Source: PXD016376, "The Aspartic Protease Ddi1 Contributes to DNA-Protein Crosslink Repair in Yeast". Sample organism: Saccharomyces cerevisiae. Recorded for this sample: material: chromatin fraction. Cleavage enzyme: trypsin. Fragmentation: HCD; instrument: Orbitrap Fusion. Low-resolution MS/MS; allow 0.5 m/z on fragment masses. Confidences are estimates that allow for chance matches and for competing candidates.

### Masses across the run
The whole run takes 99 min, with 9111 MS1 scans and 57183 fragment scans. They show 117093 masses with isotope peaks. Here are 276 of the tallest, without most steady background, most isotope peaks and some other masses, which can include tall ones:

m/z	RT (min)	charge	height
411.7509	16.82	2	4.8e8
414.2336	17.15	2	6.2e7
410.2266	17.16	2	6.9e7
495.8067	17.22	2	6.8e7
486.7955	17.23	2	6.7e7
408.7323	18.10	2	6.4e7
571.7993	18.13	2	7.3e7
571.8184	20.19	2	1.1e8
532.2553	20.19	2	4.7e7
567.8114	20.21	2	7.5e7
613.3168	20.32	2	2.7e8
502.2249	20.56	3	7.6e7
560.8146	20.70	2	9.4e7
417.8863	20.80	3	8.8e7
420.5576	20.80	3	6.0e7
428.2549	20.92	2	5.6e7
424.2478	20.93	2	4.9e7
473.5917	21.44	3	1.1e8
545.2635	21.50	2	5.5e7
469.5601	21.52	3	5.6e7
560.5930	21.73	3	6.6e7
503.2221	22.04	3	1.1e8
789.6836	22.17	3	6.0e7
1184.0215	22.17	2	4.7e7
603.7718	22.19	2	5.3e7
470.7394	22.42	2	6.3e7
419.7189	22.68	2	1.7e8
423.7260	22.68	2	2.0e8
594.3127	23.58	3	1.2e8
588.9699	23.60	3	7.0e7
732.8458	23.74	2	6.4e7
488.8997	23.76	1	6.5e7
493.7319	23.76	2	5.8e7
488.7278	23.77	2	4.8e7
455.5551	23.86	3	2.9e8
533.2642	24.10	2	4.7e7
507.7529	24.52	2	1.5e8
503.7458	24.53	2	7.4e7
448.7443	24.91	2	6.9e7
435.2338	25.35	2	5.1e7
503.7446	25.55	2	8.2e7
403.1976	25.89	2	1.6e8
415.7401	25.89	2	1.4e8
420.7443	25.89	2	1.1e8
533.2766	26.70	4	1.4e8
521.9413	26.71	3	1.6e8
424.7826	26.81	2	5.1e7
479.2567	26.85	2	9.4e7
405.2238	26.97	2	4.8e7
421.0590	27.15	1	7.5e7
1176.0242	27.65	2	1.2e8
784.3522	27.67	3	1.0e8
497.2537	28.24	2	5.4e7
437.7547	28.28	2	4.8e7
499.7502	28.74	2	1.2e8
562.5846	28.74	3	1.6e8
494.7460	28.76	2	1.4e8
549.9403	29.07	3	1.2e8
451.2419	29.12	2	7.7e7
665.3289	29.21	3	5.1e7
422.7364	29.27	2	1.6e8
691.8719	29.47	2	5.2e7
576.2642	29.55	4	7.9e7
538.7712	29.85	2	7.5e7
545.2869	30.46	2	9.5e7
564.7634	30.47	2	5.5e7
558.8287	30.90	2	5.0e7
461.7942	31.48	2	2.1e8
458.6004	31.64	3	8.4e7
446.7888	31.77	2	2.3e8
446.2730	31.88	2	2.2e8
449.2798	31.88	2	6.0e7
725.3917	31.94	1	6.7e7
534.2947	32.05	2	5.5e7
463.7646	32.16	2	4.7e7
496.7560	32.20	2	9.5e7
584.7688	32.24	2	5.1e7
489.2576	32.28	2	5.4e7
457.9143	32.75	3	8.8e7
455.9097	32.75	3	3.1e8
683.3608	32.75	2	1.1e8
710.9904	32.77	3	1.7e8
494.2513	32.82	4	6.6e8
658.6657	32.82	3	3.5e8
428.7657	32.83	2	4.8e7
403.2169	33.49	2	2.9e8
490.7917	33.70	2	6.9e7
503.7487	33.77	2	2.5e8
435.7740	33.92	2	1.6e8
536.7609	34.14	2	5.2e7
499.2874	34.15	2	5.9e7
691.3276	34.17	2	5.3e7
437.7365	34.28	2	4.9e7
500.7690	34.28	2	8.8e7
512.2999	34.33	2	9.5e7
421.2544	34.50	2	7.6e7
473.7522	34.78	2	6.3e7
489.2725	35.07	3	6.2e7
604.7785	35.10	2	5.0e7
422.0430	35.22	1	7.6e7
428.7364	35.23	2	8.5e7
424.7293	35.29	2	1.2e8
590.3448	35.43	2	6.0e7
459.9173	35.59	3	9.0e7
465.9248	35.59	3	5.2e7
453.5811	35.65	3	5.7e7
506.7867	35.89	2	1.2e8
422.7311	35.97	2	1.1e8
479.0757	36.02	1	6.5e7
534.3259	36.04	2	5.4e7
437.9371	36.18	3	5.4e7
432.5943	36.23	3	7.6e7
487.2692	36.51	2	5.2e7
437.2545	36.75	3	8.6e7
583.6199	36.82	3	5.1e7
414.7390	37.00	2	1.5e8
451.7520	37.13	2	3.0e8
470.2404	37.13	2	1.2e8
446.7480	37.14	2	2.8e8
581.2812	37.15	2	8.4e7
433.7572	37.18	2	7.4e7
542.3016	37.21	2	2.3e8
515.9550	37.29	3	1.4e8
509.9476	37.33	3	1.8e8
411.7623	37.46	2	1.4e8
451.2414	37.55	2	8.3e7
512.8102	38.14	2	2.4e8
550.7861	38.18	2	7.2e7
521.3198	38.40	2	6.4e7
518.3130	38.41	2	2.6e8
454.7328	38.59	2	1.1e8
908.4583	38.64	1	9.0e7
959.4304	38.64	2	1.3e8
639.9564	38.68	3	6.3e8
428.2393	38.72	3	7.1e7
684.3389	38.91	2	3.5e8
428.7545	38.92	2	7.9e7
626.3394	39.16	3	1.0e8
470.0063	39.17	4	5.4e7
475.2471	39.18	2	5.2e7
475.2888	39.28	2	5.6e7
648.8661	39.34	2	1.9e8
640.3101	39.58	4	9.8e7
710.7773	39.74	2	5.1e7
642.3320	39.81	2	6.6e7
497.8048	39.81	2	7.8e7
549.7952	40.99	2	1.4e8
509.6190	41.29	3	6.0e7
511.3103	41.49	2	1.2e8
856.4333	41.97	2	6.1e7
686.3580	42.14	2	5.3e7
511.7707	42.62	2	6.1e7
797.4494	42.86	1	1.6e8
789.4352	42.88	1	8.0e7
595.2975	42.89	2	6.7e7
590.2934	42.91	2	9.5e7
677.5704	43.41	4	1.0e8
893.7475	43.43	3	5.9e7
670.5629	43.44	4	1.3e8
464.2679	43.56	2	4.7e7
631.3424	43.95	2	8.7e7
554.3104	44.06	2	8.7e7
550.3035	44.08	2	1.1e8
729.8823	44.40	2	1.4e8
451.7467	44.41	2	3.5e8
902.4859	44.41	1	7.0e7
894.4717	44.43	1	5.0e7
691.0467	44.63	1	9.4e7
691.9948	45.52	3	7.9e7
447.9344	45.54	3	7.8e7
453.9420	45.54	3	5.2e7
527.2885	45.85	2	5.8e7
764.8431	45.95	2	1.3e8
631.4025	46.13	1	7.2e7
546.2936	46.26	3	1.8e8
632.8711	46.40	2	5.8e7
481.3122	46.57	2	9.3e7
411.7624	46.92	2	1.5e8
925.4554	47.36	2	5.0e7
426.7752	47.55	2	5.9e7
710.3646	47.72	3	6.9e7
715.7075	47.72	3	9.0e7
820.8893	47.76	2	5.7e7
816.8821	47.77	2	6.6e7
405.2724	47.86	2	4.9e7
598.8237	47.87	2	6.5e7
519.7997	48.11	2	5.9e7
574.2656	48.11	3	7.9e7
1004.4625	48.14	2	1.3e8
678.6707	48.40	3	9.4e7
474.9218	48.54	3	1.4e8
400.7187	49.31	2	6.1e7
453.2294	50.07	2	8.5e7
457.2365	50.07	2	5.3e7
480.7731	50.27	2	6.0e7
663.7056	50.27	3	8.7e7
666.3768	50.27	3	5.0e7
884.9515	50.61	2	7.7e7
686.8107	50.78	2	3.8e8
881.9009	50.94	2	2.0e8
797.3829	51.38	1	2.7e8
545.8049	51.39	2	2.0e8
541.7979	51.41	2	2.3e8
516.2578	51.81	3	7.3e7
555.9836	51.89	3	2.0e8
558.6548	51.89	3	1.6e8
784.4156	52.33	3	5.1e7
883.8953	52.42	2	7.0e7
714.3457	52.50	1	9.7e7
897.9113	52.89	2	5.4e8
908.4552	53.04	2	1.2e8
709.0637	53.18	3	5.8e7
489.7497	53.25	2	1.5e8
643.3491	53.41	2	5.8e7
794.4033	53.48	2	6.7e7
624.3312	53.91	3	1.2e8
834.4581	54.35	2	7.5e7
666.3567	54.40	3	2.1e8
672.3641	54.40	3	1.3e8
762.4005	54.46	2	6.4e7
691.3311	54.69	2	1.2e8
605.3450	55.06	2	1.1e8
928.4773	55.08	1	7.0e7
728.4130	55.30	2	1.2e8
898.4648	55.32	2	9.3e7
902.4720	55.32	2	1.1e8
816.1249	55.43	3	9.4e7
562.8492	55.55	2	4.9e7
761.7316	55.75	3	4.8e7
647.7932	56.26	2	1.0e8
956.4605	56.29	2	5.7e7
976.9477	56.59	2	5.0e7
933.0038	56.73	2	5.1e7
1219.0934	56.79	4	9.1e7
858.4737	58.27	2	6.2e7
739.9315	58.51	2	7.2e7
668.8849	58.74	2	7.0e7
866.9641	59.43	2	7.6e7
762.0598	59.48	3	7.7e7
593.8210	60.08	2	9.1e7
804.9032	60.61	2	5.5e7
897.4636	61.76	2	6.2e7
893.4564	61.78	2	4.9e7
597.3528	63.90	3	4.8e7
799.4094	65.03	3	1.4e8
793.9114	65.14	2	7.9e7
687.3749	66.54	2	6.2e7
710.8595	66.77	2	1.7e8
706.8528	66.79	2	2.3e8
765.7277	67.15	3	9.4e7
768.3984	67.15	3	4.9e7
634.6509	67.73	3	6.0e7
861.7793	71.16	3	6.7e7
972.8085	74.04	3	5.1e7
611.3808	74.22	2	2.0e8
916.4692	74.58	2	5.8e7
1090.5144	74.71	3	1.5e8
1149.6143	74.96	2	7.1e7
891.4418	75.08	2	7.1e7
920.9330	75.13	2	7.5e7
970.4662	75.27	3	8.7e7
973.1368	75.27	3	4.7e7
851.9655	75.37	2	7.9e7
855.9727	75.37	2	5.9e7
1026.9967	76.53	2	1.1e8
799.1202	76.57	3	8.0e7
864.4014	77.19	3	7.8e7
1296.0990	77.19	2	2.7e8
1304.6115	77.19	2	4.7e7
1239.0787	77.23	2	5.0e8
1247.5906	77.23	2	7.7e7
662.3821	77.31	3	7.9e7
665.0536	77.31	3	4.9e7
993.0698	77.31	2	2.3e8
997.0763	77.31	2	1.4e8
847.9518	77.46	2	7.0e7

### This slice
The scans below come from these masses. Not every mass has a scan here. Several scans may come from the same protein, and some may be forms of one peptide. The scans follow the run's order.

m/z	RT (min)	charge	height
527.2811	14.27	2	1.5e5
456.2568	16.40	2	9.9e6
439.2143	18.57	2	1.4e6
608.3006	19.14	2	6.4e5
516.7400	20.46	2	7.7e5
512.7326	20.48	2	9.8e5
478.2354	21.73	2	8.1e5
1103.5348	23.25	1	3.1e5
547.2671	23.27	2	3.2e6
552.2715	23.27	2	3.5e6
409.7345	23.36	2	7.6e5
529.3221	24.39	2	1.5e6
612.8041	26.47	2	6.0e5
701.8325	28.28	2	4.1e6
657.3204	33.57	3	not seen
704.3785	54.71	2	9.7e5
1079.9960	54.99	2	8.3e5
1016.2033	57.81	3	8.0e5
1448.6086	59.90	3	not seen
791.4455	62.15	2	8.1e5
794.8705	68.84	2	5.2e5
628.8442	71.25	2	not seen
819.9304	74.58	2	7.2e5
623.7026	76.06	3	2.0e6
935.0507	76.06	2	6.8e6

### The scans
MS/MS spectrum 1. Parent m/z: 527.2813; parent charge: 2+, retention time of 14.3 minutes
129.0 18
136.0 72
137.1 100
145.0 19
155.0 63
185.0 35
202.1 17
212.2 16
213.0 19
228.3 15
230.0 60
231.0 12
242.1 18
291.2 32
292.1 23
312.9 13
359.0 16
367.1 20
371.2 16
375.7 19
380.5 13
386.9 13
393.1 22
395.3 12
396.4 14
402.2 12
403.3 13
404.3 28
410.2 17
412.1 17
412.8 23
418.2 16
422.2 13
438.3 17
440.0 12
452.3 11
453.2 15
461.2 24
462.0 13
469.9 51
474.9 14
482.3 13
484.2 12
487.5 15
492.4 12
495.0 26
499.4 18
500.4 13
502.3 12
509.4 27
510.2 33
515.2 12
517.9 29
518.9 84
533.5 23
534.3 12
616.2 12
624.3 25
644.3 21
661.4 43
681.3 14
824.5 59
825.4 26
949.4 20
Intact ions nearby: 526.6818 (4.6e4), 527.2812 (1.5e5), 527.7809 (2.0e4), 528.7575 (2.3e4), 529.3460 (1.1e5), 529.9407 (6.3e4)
Rank 1: DNYQELK(+8)K(+8)
How sure: very strong, 99%
From: Peroxiredoxin DOT5 (DOT5, P40553)
Fragment assignments: y1 (155.0), y2 (291.2), y3 (404.3), y4 (533.5), y5 (661.4), y6 (824.5), y6²⁺ (412.8), y7²⁺ (469.9), b2 (230.0), b3 (393.1), y1-H2O (137.1), b2-NH3 (213.0), a2 (202.1), Imm-Y (136.0), y6 isotope (825.4)

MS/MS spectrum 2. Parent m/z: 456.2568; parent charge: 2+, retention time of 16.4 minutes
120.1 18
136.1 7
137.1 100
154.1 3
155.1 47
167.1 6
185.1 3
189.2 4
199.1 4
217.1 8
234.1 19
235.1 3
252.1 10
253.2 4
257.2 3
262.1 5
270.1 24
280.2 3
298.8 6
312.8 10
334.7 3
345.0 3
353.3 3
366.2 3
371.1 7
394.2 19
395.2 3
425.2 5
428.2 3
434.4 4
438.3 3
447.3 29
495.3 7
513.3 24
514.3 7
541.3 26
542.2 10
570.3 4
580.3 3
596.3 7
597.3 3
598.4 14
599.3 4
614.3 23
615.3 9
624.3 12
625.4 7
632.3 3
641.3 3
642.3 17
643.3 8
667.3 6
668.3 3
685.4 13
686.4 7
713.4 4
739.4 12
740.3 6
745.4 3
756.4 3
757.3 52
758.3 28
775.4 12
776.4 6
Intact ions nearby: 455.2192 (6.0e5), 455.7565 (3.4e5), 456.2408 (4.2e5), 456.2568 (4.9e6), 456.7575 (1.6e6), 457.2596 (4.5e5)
Rank 1: R(+10)LGGFTDK(+8)
How sure: very strong, 99%
From: 6-phosphogluconate dehydrogenase, decarboxylating 1 (GND1, P38720)
Fragment assignments: y1 (155.1), y2 (270.1), y3 (371.1), y6 (632.3), y7 (745.4), b2 (280.2), b4 (394.2), b5 (541.3), b6 (642.3), b7 (757.3), y1-H2O (137.1), b2-H2O (262.1), b6-H2O (624.3), b7-H2O (739.4), a4 (366.2), a5 (513.3), a2 or y2-H2O (252.1), a6 or y6-H2O (614.3), prec-H2O²⁺ (447.3), Imm-F (120.1), b4 isotope (395.2), b5 isotope (542.2), b6 isotope (643.3), b7 isotope (758.3)

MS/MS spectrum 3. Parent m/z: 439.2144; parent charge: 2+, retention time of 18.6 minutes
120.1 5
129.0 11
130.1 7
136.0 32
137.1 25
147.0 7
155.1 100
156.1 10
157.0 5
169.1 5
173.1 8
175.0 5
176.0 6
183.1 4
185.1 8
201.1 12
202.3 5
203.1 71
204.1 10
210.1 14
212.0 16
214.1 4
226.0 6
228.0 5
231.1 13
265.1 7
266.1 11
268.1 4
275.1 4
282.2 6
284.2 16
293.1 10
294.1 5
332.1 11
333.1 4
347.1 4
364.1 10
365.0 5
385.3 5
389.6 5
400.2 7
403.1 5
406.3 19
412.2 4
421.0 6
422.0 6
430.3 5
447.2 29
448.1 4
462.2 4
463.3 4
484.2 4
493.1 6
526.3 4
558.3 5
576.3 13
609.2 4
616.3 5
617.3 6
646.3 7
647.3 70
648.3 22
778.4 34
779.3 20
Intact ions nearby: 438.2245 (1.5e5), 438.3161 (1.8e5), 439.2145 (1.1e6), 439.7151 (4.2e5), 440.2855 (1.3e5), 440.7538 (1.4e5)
Rank 1: VMAEYEK(+8)
How sure: very strong, 99%
From: Eukaryotic translation initiation factor 5B (FUN12, P39730)
Fragment assignments: y1 (155.1), y3 (447.2), y4 (576.3), y5 (647.3), y6 (778.4), y6²⁺ (389.6), b2 (231.1), y2-H2O (266.1), y4-H2O (558.3), a2 (203.1), y2 or b3-H2O (284.2), Imm-Y (136.0), y3 isotope (448.1), y5 isotope (648.3), y6 isotope (779.3)

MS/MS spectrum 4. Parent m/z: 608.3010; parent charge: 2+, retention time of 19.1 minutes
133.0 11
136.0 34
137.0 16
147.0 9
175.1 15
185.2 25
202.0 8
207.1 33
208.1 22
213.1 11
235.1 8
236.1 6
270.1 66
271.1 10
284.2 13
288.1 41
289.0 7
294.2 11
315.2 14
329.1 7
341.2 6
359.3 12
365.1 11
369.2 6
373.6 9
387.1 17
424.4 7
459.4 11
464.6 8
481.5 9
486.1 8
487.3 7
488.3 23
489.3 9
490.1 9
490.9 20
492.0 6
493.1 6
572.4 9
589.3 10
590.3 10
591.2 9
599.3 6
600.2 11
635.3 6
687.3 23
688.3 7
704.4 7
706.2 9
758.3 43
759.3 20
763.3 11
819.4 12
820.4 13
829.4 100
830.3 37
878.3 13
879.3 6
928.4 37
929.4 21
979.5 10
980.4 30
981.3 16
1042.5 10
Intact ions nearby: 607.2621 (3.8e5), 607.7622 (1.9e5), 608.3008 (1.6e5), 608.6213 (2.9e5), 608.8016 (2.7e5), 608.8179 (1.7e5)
Rank 1: SSLVAASNSDEK(+8)
How sure: very strong, 99%
From: Vacuolar-sorting protein BRO1 (BRO1, P48582)
Fragment assignments: y2 (284.2), y4 (486.1), y5 (600.2), y6 (687.3), y7 (758.3), y8 (829.4), y9 (928.4), b2 (175.1), b3 (288.1), b4 (387.1), b3-H2O (270.1), b4-H2O (369.2), a2 (147.0), a4 (359.3), y6 isotope (688.3), y7 isotope (759.3), y8 isotope (830.3), y9 isotope (929.4)

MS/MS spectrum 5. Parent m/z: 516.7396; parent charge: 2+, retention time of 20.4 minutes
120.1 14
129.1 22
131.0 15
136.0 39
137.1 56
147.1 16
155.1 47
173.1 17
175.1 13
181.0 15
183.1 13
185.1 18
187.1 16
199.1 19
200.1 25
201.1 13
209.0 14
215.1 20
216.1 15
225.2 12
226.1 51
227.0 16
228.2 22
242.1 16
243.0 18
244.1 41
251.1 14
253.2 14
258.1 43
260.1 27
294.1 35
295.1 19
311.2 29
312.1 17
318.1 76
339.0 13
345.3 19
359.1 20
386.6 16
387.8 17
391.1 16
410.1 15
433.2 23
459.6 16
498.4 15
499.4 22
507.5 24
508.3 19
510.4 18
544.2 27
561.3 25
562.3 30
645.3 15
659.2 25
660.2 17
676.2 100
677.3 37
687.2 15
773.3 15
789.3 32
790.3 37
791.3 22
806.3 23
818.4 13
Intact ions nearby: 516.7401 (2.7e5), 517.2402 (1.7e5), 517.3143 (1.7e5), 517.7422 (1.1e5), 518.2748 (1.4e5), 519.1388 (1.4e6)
Rank 1: ENINEDYK(+8)
How sure: very strong, 99%
From: Vacuolar-sorting protein BRO1 (BRO1, P48582)
Fragment assignments: y1 (155.1), y2 (318.1), y3 (433.2), y4 (562.3), y5 (676.2), y6 (789.3), b2 (244.1), y1-H2O (137.1), y4-H2O (544.2), y5-NH3 (659.2), b2-H2O (226.1), Imm-Y (136.0), y5 isotope (677.3)

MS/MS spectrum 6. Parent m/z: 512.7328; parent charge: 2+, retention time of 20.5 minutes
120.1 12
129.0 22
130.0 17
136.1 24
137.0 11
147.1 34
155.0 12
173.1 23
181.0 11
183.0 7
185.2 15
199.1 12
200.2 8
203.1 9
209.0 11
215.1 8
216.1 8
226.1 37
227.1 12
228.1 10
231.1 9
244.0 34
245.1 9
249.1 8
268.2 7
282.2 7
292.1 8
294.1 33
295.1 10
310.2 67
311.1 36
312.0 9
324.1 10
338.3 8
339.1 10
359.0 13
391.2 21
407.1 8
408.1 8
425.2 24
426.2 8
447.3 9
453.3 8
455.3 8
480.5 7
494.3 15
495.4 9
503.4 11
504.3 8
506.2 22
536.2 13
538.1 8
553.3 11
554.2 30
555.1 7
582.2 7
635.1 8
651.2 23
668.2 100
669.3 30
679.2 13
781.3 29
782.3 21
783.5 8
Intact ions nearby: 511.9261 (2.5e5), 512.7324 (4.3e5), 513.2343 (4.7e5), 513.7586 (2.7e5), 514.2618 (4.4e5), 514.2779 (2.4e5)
Against scan 5, the neutral mass is about 8.01 Da lighter. Shared peaks include that scan's b2. Shifted by that mass: that scan's y1 to 147.1, y2 to 310.2, y3 to 425.2, y4 to 554.2, y5 to 668.2.
Rank 1: ENINEDYK
How sure: very strong, 99%
From: Vacuolar-sorting protein BRO1 (BRO1, P48582)
Fragment assignments: y1 (147.1), y2 (310.2), y3 (425.2), y4 (554.2), y5 (668.2), y6 (781.3), y6²⁺ (391.2), b2 (244.0), y2-H2O (292.1), y3-H2O (407.1), y3-NH3 (408.1), y4-H2O (536.2), y5-NH3 (651.2), b2-H2O (226.1), b3-H2O (339.1), b5-H2O (582.2), Imm-Y (136.1), y3 isotope (426.2), y4 isotope (555.1), y5 isotope (669.3)

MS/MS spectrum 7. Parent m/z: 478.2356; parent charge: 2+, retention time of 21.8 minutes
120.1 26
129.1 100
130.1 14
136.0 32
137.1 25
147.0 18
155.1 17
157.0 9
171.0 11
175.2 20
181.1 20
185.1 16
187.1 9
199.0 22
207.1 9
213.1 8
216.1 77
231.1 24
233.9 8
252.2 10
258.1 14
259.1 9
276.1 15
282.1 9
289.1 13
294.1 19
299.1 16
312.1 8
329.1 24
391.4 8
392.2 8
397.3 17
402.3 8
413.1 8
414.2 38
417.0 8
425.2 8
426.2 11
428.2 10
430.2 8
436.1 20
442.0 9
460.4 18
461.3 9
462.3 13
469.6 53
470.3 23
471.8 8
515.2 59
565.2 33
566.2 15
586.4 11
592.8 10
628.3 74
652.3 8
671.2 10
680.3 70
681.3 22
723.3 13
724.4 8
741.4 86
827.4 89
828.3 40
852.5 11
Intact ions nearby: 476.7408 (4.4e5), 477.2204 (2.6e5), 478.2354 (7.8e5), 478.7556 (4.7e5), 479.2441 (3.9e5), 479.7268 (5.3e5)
Rank 1: KFDEFNR
How sure: very strong, 99%
From: Vacuolar-sorting protein BRO1 (BRO1, P48582)
Fragment assignments: y1 (175.2), y2 (289.1), y3 (436.1), y4 (565.2), y5 (680.3), y6 (827.4), y6²⁺ (414.2), b2 (276.1), y1-H2O (157.0), b2-H2O (258.1), prec-H2O²⁺ (469.6), Imm-F (120.1), y4 isotope (566.2), y5 isotope (681.3), y6 isotope (828.3)

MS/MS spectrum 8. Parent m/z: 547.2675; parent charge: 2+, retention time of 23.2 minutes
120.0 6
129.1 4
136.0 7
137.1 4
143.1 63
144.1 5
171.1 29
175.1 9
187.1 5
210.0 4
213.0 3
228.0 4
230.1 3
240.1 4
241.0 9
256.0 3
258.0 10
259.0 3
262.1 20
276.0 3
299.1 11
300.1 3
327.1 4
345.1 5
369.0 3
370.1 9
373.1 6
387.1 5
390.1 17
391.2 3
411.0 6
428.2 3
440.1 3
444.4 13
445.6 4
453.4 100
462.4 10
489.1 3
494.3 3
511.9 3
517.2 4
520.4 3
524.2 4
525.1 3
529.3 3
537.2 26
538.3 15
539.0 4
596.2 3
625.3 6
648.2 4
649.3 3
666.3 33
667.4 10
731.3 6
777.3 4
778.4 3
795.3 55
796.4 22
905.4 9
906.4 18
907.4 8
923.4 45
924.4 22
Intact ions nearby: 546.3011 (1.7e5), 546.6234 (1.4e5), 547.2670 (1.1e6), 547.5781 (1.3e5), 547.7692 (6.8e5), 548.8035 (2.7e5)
Rank 1: AVQEEFQSR
How sure: very strong, 99%
From: Eukaryotic translation initiation factor 5B (FUN12, P39730)
Fragment assignments: y1 (175.1), y2 (262.1), y3 (390.1), y4 (537.2), y5 (666.3), y6 (795.3), y7 (923.4), y7²⁺ (462.4), b2 (171.1), b3 (299.1), b4 (428.2), y3-NH3 (373.1), y5-H2O (648.2), y6-H2O (777.3), y7-H2O (905.4), y7-NH3 (906.4), y7-H2O²⁺ (453.4), a2 (143.1), a5 (529.3), Imm-F (120.0), y3 isotope (391.2), y5 isotope (667.4), y6 isotope (796.4), y7-NH3 isotope (907.4), y7 isotope (924.4)

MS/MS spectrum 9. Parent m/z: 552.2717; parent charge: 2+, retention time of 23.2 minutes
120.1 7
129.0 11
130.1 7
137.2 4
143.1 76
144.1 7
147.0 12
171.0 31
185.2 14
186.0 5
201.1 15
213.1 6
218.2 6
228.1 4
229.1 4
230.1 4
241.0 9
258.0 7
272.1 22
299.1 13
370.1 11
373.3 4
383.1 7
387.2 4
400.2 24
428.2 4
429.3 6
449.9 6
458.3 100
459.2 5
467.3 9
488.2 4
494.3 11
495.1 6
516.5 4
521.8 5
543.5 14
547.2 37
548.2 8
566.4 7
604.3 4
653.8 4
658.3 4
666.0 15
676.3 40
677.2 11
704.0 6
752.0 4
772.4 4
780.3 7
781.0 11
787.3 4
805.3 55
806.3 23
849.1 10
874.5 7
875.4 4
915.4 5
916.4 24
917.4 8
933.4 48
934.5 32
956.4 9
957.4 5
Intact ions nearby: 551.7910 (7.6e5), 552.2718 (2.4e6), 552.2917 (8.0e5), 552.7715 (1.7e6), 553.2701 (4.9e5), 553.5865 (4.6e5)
Against scan 8, this peptide measures about 10.01 Da heavier. The peaks in common include that scan's b2, b3 and b4. Moved by the same mass: scan 8's y1 to 185.2, y2 to 272.1, y3 to 400.2, y4 to 547.2, y5 to 676.3.
Rank 1: AVQEEFQSR(+10)
How sure: very strong, 99%
From: Eukaryotic translation initiation factor 5B (FUN12, P39730)
Fragment assignments: y1 (185.2), y2 (272.1), y3 (400.2), y4 (547.2), y5 (676.3), y6 (805.3), y7 (933.4), y7²⁺ (467.3), b2 (171.0), b3 (299.1), b4 (428.2), y3-NH3 (383.1), y5-H2O (658.3), y6-H2O (787.3), y7-H2O (915.4), y7-NH3 (916.4), y7-H2O²⁺ (458.3), a2 (143.1), prec-H2O²⁺ (543.5), Imm-F (120.1), y4 isotope (548.2), y5 isotope (677.2), y6 isotope (806.3), y7-NH3 isotope (917.4), y7 isotope (934.5)

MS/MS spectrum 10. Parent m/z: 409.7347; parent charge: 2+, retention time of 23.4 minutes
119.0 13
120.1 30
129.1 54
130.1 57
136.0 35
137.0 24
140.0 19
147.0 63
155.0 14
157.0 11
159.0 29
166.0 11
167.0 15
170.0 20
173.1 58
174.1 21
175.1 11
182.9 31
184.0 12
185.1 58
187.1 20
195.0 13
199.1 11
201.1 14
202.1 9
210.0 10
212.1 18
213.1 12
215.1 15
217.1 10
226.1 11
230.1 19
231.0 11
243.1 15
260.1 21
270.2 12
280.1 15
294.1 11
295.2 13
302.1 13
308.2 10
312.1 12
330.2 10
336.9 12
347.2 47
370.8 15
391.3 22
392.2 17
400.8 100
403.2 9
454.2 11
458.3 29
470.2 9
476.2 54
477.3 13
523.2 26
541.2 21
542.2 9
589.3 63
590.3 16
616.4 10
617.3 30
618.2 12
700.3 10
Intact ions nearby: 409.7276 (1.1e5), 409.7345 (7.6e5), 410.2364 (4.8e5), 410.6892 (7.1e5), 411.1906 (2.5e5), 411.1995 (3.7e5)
Rank 1: QTIESIK
How sure: weak, 55%
Could also be: QTLESLK, weak, 45%
The I/L forms fit the peaks equally well.
From: Eukaryotic translation initiation factor 5B (FUN12, P39730) (or a close relative)
Fragment assignments (top candidate): y1 (147.0), y2 (260.1), y3 (347.2), y4 (476.2), y5 (589.3), y5²⁺ (295.2), b2 (230.1), y1-H2O (129.1), y1-NH3 (130.1), y2-NH3 (243.1), y3-NH3 (330.2), b2-H2O (212.1), b4-H2O (454.2), b5-H2O (541.2), prec-H2O²⁺ (400.8), y4 isotope (477.3), y5 isotope (590.3)

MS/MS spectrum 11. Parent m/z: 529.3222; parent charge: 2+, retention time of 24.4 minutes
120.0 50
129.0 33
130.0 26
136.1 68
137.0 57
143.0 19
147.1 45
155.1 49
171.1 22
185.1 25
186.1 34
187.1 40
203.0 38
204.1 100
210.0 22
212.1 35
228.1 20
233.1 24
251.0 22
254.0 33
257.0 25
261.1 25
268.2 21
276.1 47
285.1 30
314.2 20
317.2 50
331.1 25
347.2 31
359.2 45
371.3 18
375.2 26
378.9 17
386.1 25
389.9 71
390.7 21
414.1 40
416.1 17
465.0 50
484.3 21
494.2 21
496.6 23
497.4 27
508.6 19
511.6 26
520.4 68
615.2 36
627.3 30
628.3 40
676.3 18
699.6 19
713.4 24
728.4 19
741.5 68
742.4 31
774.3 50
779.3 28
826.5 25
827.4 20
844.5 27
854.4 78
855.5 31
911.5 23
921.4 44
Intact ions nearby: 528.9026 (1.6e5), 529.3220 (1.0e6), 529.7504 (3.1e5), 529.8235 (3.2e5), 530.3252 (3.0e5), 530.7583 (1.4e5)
Rank 1: ERQTLILGK
How sure: very strong, 99%
From: Eukaryotic translation initiation factor 5B (FUN12, P39730)
Fragment assignments: y1 (147.1), y2 (204.1), y3 (317.2), y8²⁺ (465.0), b3 (414.1), b5 (628.3), b6 (741.5), b6²⁺ (371.3), b7 (854.4), b8 (911.5), y1-H2O (129.0), y2-H2O (186.1), a3 (386.1), a6 (713.4), prec-H2O²⁺ (520.4), b6 isotope (742.4), b7 isotope (855.5)

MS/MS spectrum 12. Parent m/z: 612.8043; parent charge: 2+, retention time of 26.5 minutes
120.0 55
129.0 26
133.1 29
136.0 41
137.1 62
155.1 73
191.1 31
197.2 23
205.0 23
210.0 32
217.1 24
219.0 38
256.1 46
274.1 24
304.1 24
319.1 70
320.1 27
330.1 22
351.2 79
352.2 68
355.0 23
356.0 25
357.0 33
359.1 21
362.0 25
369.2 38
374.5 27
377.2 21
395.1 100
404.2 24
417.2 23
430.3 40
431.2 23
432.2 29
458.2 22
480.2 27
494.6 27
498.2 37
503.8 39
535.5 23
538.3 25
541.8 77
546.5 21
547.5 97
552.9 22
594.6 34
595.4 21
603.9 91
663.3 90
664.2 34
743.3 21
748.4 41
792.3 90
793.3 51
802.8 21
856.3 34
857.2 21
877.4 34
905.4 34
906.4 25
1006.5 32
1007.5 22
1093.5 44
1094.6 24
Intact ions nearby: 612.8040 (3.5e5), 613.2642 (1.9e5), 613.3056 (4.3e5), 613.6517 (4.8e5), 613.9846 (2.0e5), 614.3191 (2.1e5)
Rank 1: MSEEHLELTK(+8)
How sure: very strong, 99%
From: IML2-like protein YKR018C (YKR018C, P36114) (or a close relative)
Fragment assignments: y1 (155.1), y2 (256.1), y3 (369.2), y4 (498.2), y6 (748.4), y7 (877.4), y8 (1006.5), y8²⁺ (503.8), y9 (1093.5), y9²⁺ (547.5), b2 (219.0), b7 (856.3), y1-H2O (137.1), y4-H2O (480.2), b3-H2O (330.1), a2 (191.1), prec-H2O²⁺ (603.9), b7 isotope (857.2), y8 isotope (1007.5), y9 isotope (1094.6)

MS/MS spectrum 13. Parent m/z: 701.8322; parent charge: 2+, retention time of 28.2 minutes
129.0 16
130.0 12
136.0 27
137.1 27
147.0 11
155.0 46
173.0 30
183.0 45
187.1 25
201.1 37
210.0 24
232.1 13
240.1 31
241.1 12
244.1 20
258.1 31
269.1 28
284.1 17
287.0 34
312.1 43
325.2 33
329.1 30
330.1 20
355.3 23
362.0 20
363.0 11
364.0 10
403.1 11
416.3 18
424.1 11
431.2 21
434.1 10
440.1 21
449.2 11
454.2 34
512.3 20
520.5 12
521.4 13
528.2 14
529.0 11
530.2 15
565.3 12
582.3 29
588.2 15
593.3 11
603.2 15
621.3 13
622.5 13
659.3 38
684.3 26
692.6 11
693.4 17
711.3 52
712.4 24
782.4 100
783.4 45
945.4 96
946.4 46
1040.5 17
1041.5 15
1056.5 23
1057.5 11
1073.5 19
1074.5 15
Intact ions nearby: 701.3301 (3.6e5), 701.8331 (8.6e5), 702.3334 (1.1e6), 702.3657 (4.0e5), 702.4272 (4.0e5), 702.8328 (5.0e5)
Rank 1: EAEQYAEQEGIK(+8)
How sure: very strong, 99%
From: Eukaryotic translation initiation factor 5B (FUN12, P39730)
Fragment assignments: y1 (155.0), y3 (325.2), y4 (454.2), y5 (582.3), y6 (711.3), y7 (782.4), y8 (945.4), y9 (1073.5), b2 (201.1), b3 (330.1), b5 (621.3), y1-H2O (137.1), y5-NH3 (565.3), y9-NH3 (1056.5), b2-H2O (183.0), b3-H2O (312.1), b4-H2O (440.1), b5-H2O (603.2), a2 (173.0), Imm-Y (136.0), y6 isotope (712.4), y7 isotope (783.4), y8 isotope (946.4), y9-NH3 isotope (1057.5), y9 isotope (1074.5)

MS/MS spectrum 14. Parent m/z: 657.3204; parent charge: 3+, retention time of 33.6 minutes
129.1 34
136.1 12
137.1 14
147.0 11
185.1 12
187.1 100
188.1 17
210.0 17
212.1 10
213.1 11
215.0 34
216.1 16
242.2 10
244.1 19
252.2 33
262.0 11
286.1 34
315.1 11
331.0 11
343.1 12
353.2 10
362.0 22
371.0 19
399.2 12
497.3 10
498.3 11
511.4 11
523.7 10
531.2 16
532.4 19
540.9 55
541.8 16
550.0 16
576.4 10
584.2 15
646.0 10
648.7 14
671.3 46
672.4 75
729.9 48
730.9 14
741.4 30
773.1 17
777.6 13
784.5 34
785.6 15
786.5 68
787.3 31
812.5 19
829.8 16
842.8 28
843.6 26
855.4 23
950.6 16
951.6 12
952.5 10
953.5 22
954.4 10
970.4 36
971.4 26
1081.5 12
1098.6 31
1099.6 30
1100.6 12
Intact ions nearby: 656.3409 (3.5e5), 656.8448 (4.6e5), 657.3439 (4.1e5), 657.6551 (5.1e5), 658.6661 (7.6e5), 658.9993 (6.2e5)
Rank 1: GDIIIDGGNSHFPDSNRR
How sure: strong, 90%
From: 6-phosphogluconate dehydrogenase, decarboxylating 1 (GND1, P38720)
Fragment assignments: y2 (331.0), y4 (532.4), y12²⁺ (672.4), y13²⁺ (729.9), y14²⁺ (786.5), y15²⁺ (842.8), b3 (286.1), b4 (399.2), b8 (741.4), b9 (855.4), b11-H2O²⁺ (531.2)

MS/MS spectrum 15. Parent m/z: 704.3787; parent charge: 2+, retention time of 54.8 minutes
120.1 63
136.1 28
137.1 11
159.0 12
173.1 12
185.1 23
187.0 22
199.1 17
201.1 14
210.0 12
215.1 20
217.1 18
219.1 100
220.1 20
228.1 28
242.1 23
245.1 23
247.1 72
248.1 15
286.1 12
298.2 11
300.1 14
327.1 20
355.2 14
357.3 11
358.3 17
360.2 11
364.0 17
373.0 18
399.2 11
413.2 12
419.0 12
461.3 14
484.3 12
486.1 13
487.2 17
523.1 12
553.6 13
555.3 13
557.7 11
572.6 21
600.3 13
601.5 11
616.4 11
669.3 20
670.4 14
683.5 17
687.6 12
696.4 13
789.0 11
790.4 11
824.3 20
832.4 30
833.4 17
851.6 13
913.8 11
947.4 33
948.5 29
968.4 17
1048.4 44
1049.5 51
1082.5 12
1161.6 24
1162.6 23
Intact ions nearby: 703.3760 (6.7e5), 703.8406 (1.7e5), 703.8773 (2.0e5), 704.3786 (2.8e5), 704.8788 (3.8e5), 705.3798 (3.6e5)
Rank 1: FVLTDYNASVLR(+10)
How sure: very strong, 99%
From: Histidine protein methyltransferase 1 (HPM1, P40481)
Fragment assignments: y1 (185.1), y2 (298.2), y4 (484.3), y5 (555.3), y6 (669.3), y7 (832.4), y8 (947.4), y9 (1048.4), y10 (1161.6), b2 (247.1), b3 (360.2), b4 (461.3), a2 (219.1), a10 (1082.5), Imm-Y (136.1), y7 isotope (833.4)

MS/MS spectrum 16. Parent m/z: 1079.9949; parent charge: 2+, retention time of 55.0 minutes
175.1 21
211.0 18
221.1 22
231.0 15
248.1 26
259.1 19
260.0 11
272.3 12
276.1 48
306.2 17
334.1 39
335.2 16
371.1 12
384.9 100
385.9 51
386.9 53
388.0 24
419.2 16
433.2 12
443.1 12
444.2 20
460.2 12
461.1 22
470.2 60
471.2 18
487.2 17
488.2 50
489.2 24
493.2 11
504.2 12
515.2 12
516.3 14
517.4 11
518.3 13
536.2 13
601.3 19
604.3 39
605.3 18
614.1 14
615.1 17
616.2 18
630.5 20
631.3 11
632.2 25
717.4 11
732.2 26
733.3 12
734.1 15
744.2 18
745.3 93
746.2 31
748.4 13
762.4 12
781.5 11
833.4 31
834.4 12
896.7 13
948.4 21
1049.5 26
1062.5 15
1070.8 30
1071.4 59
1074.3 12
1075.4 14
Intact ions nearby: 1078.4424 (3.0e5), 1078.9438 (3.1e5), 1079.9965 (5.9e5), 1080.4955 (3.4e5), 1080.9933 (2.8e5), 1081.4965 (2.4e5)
Rank 1: QFSDGNIFSNTDTQGQLMR
How sure: very strong, 99%
From: Vacuolar-sorting protein BRO1 (BRO1, P48582)
Fragment assignments: y1 (175.1), y2 (306.2), y3 (419.2), y5 (604.3), y6 (732.2), y7 (833.4), y8 (948.4), y9 (1049.5), b2 (276.1), b7 (762.4), b2-NH3 (259.1), b4-H2O (460.2), b4-NH3 (461.1), b6-NH3 (632.2), b7-H2O (744.2), b7-NH3 (745.3), a2 (248.1), prec-H2O²⁺ (1071.4), y5 isotope (605.3), y6 isotope (733.3), b7-NH3 isotope (746.2), y7 isotope (834.4)

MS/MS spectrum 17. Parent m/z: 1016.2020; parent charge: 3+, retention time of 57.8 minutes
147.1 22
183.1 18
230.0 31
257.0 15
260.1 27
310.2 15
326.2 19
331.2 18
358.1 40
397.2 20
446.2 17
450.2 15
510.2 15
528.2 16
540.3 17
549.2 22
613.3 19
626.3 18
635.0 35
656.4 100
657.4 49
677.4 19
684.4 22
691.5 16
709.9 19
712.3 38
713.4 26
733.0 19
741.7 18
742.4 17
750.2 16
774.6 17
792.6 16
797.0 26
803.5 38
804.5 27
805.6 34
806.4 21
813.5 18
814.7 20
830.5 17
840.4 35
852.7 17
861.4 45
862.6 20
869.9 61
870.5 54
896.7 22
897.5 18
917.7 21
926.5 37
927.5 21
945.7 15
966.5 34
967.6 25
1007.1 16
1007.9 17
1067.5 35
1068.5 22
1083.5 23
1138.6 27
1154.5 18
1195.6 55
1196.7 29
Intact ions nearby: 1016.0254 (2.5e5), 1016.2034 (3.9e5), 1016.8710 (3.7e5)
Rank 1: IRQTNVQGGEAGGITQQIGATYFPIDAIK
How sure: very strong, 99%
From: Eukaryotic translation initiation factor 5B (FUN12, P39730)
Fragment assignments: y1 (147.1), y2 (260.1), y3 (331.2), y4 (446.2), y6 (656.4), y7 (803.5), y8 (966.5), y9 (1067.5), y10 (1138.6), y11 (1195.6), b5 (613.3), b6 (712.3), b7 (840.4), b10 (1083.5), b11 (1154.5), b13²⁺ (635.0), b14²⁺ (691.5), b15²⁺ (742.4), b16²⁺ (805.6), b17²⁺ (869.9), b18²⁺ (926.5), b15-H2O²⁺ (733.0), b16-H2O²⁺ (797.0), y6 isotope (657.4), y8 isotope (967.6), y9 isotope (1068.5), y11 isotope (1196.7)

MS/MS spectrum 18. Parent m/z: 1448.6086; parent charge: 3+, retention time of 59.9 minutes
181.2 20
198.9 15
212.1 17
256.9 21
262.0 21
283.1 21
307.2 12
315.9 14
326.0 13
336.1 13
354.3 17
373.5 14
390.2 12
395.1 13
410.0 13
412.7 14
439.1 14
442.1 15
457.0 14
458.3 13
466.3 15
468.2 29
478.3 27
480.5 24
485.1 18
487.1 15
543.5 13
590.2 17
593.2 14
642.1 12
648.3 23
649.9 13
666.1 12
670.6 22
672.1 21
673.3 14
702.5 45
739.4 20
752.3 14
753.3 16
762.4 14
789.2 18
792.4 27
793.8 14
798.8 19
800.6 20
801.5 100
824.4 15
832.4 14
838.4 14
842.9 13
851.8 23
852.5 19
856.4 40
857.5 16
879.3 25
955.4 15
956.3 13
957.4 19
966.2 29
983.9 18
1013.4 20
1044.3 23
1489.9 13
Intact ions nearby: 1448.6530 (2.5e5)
Rank 1: NQQNYWDEEFEEDAAQNEEISATPTPNPESSAGADDTSR via the M+1 peak
How sure: strong, 90%
From: Eukaryotic translation initiation factor 5B (FUN12, P39730)
Fragment assignments: y2 (262.0), y4 (478.3), y5 (593.2), y8 (792.4), y9 (879.3), y10 (966.2), y14²⁺ (702.5), y16²⁺ (801.5), y17²⁺ (851.8), b4 (485.1), b5 (648.3), b4-NH3 (468.2)

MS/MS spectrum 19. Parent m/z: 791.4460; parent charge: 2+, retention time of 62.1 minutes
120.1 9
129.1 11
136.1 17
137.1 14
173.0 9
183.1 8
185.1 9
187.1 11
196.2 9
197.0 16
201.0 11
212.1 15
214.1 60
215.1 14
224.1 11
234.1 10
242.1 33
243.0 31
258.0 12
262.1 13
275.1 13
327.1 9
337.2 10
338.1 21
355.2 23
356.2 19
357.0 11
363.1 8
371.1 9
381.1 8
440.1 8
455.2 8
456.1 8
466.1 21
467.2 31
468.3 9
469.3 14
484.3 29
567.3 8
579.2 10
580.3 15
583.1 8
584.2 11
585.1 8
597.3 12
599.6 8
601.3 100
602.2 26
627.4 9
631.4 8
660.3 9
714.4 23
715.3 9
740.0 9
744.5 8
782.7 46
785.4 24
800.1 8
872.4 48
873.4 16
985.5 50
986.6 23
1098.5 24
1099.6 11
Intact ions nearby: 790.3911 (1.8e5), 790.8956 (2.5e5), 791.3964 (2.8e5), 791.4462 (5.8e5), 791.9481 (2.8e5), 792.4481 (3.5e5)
Rank 1: QILEILSALPNDQK
How sure: very strong, 99%
From: Vacuolar-sorting protein BRO1 (BRO1, P48582)
Fragment assignments: y2 (275.1), y5 (601.3), y6 (714.4), y7 (785.4), y8 (872.4), y9 (985.5), y10 (1098.5), b2 (242.1), b3 (355.2), b4 (484.3), b5 (597.3), y1-H2O (129.1), y5-NH3 (584.2), b2-H2O (224.1), b3-H2O (337.2), b3-NH3 (338.1), b4-NH3 (467.2), b5-NH3 (580.3), a2 (214.1), a3 (327.1), prec-H2O²⁺ (782.7), b4-NH3 isotope (468.3), y5 isotope (602.2), y6 isotope (715.3), y8 isotope (873.4), y9 isotope (986.6), y10 isotope (1099.6)

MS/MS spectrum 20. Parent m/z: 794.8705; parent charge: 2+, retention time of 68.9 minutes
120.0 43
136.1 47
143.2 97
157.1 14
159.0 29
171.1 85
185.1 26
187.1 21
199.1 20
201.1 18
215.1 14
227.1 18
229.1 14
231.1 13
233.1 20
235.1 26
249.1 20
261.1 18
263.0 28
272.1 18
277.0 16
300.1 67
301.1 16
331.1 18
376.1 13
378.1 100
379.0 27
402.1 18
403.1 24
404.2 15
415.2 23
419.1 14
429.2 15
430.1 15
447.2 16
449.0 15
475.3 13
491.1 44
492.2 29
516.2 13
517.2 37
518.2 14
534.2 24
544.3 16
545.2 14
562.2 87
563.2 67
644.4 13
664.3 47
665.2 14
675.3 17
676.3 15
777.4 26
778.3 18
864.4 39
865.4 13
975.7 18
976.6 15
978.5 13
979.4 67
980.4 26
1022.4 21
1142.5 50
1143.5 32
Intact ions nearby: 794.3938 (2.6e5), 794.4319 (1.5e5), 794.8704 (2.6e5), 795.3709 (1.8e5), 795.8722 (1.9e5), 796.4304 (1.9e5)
Rank 1: GIEFYDSLFNMSR(+10)
How sure: very strong, 99%
From: Vacuolar-sorting protein BRO1 (BRO1, P48582)
Fragment assignments: y1 (185.1), y3 (403.1), y4 (517.2), y5 (664.3), y6 (777.4), y7 (864.4), y8 (979.4), y9 (1142.5), b2 (171.1), b3 (300.1), b4 (447.2), b4-H2O (429.2), a2 (143.2), a4 (419.1), y2 or a3 (272.1), Imm-F (120.0), Imm-Y (136.1), y4 isotope (518.2), y5 isotope (665.2), y7 isotope (865.4), y8 isotope (980.4), y9 isotope (1143.5)

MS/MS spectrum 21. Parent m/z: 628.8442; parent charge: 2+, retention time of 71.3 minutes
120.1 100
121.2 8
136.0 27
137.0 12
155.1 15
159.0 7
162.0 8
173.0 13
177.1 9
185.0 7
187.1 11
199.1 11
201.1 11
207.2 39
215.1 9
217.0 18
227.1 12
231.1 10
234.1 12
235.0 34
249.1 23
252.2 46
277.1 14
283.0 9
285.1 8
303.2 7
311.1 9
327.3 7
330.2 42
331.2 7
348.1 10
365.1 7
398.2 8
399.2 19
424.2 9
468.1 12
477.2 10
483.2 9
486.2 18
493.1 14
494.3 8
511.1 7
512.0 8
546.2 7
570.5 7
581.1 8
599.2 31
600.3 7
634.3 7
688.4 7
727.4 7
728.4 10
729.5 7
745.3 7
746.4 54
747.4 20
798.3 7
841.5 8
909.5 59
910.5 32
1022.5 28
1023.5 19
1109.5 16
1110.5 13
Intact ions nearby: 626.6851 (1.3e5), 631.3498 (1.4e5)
Rank 1: FSLYFLSFPK(+8)
How sure: very strong, 99%
From: Glyoxalase I (GLO1, P50107)
Fragment assignments: y1 (155.1), y2 (252.2), y3 (399.2), y4 (486.2), y5 (599.2), y6 (746.4), y7 (909.5), y8 (1022.5), y8²⁺ (512.0), y9 (1109.5), b2 (235.0), b3 (348.1), b4 (511.1), y2-H2O (234.1), y4-H2O (468.1), y6-H2O (728.4), y9-H2O²⁺ (546.2), b2-H2O (217.0), b3-H2O (330.2), b4-H2O (493.1), a2 (207.2), a4 (483.2), Imm-Y (136.0), y5 isotope (600.3), y6 isotope (747.4), y7 isotope (910.5), y8 isotope (1023.5), y9 isotope (1110.5)

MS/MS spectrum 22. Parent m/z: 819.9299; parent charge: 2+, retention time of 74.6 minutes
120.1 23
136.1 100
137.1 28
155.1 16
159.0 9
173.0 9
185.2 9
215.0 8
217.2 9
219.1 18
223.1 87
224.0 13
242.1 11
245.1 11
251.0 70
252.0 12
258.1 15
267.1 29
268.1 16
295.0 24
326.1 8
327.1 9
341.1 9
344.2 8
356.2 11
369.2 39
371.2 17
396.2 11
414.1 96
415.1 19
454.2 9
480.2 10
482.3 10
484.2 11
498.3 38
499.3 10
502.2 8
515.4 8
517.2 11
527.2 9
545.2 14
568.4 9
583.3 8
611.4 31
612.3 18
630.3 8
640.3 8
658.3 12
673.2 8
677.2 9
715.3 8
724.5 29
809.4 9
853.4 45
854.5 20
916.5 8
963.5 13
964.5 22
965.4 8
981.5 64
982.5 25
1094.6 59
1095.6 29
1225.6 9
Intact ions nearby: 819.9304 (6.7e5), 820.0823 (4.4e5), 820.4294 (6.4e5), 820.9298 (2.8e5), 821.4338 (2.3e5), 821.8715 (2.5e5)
Rank 1: SYYMLQEILETIK(+8)
How sure: very strong, 99%
From: IML2-like protein YKR018C (YKR018C, P36114) (or a close relative)
Fragment assignments: y1 (155.1), y2 (268.1), y3 (369.2), y4 (498.3), y5 (611.4), y6 (724.5), y7 (853.4), y8 (981.5), y9 (1094.6), y10 (1225.6), b2 (251.0), b3 (414.1), b4 (545.2), b5 (658.3), y4-H2O (480.2), y8-H2O (963.5), y8-NH3 (964.5), b3-H2O (396.2), b5-H2O (640.3), a2 (223.1), a4 (517.2), a5 (630.3), Imm-Y (136.1), b3 isotope (415.1), y4 isotope (499.3), y7 isotope (854.5), y8-NH3 isotope (965.4), y8 isotope (982.5), y9 isotope (1095.6)

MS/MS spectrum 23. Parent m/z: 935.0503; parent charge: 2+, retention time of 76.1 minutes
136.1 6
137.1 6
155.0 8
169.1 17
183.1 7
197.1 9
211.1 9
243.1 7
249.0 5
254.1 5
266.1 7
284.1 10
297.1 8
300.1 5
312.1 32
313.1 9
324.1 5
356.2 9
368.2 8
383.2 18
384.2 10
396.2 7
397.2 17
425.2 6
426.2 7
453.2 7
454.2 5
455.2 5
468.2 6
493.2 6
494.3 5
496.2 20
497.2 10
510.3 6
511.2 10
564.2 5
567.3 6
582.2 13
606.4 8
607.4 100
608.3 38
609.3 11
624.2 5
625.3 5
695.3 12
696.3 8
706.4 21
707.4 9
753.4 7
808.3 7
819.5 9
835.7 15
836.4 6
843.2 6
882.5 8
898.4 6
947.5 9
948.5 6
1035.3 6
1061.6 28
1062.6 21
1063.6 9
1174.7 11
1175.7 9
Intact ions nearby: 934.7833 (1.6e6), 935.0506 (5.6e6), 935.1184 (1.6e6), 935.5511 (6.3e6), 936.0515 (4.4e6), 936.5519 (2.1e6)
Rank 1: AGAPVDALINQIVPLLEK(+8)
How sure: very strong, 99%
From: 6-phosphogluconate dehydrogenase, decarboxylating 1 (GND1, P38720)
Fragment assignments: y1 (155.0), y2 (284.1), y3 (397.2), y4 (510.3), y5 (607.4), y6 (706.4), y7 (819.5), y8 (947.5), y9 (1061.6), y10 (1174.7), y15²⁺ (835.7), b4 (297.1), b5 (396.2), b6 (511.2), b7 (582.2), b8 (695.3), b9 (808.3), y2-H2O (266.1), b6-H2O (493.2), b7-H2O (564.2), a5 (368.2), y5 isotope (608.3), y6 isotope (707.4), y8 isotope (948.5), y9 isotope (1062.6), y10 isotope (1175.7)

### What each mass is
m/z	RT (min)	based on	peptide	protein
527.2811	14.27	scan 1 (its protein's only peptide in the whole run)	DNYQELK(+8)K(+8)	DOT5 (rests on one peptide)
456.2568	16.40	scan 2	R(+10)LGGFTDK(+8)	GND1
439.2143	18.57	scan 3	VMAEYEK(+8)	FUN12
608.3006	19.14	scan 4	SSLVAASNSDEK(+8)	BRO1
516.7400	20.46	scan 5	ENINEDYK(+8)	BRO1
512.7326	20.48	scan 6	ENINEDYK	BRO1
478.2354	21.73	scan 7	KFDEFNR	BRO1
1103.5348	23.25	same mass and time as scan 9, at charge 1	AVQEEFQSR(+10)	FUN12
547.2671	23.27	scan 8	AVQEEFQSR	FUN12
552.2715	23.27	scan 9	AVQEEFQSR(+10)	FUN12
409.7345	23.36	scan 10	QTIESIK (I or L uncertain)	FUN12 (or a close relative)
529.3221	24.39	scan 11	ERQTLILGK	FUN12
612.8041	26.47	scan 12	MSEEHLELTK(+8)	YKR018C (or a close relative)
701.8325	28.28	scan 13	EAEQYAEQEGIK(+8)	FUN12
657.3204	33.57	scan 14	GDIIIDGGNSHFPDSNRR	GND1
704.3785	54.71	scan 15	FVLTDYNASVLR(+10)	HPM1
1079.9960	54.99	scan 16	QFSDGNIFSNTDTQGQLMR	BRO1
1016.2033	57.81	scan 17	IRQTNVQGGEAGGITQQIGATYFPIDAIK	FUN12
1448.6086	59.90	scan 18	NQQNYWDEEFEEDAAQNEEISATPTPNPESSAGADDTSR via the M+1 peak	FUN12
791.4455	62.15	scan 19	QILEILSALPNDQK	BRO1
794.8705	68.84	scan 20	GIEFYDSLFNMSR(+10)	BRO1
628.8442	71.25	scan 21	FSLYFLSFPK(+8)	GLO1
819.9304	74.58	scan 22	SYYMLQEILETIK(+8)	YKR018C (or a close relative)
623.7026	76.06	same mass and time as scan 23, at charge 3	AGAPVDALINQIVPLLEK(+8)	GND1
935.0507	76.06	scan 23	AGAPVDALINQIVPLLEK(+8)	GND1

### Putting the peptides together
- Scans 2, 14 and 23: 3 peptides of 6-phosphogluconate dehydrogenase, decarboxylating 1 (GND1, P38720). These scans cover residues 76-111 and 205-212 of its 489 residues.
- Scans 3, 8, 9, 10, 11, 13, 17 and 18: 7 peptides of Eukaryotic translation initiation factor 5B (FUN12, P39730). These scans cover residues 8-46, 425-453, 458-464, 510-516, 556-564, 818-829 and 908-916 of its 1002 residues. 1 of the peptides could also come from a close relative.
- Scans 4, 5, 6, 7, 16, 19 and 20: 6 peptides of Vacuolar-sorting protein BRO1 (BRO1, P48582). These scans cover residues 134-141, 419-437, 468-481, 489-500, 524-530 and 684-696 of its 844 residues.
- Scans 12 and 22: 2 peptides of IML2-like protein YKR018C (YKR018C, P36114). These scans cover residues 161-173 and 587-596 of its 725 residues. Each could also come from a close relative.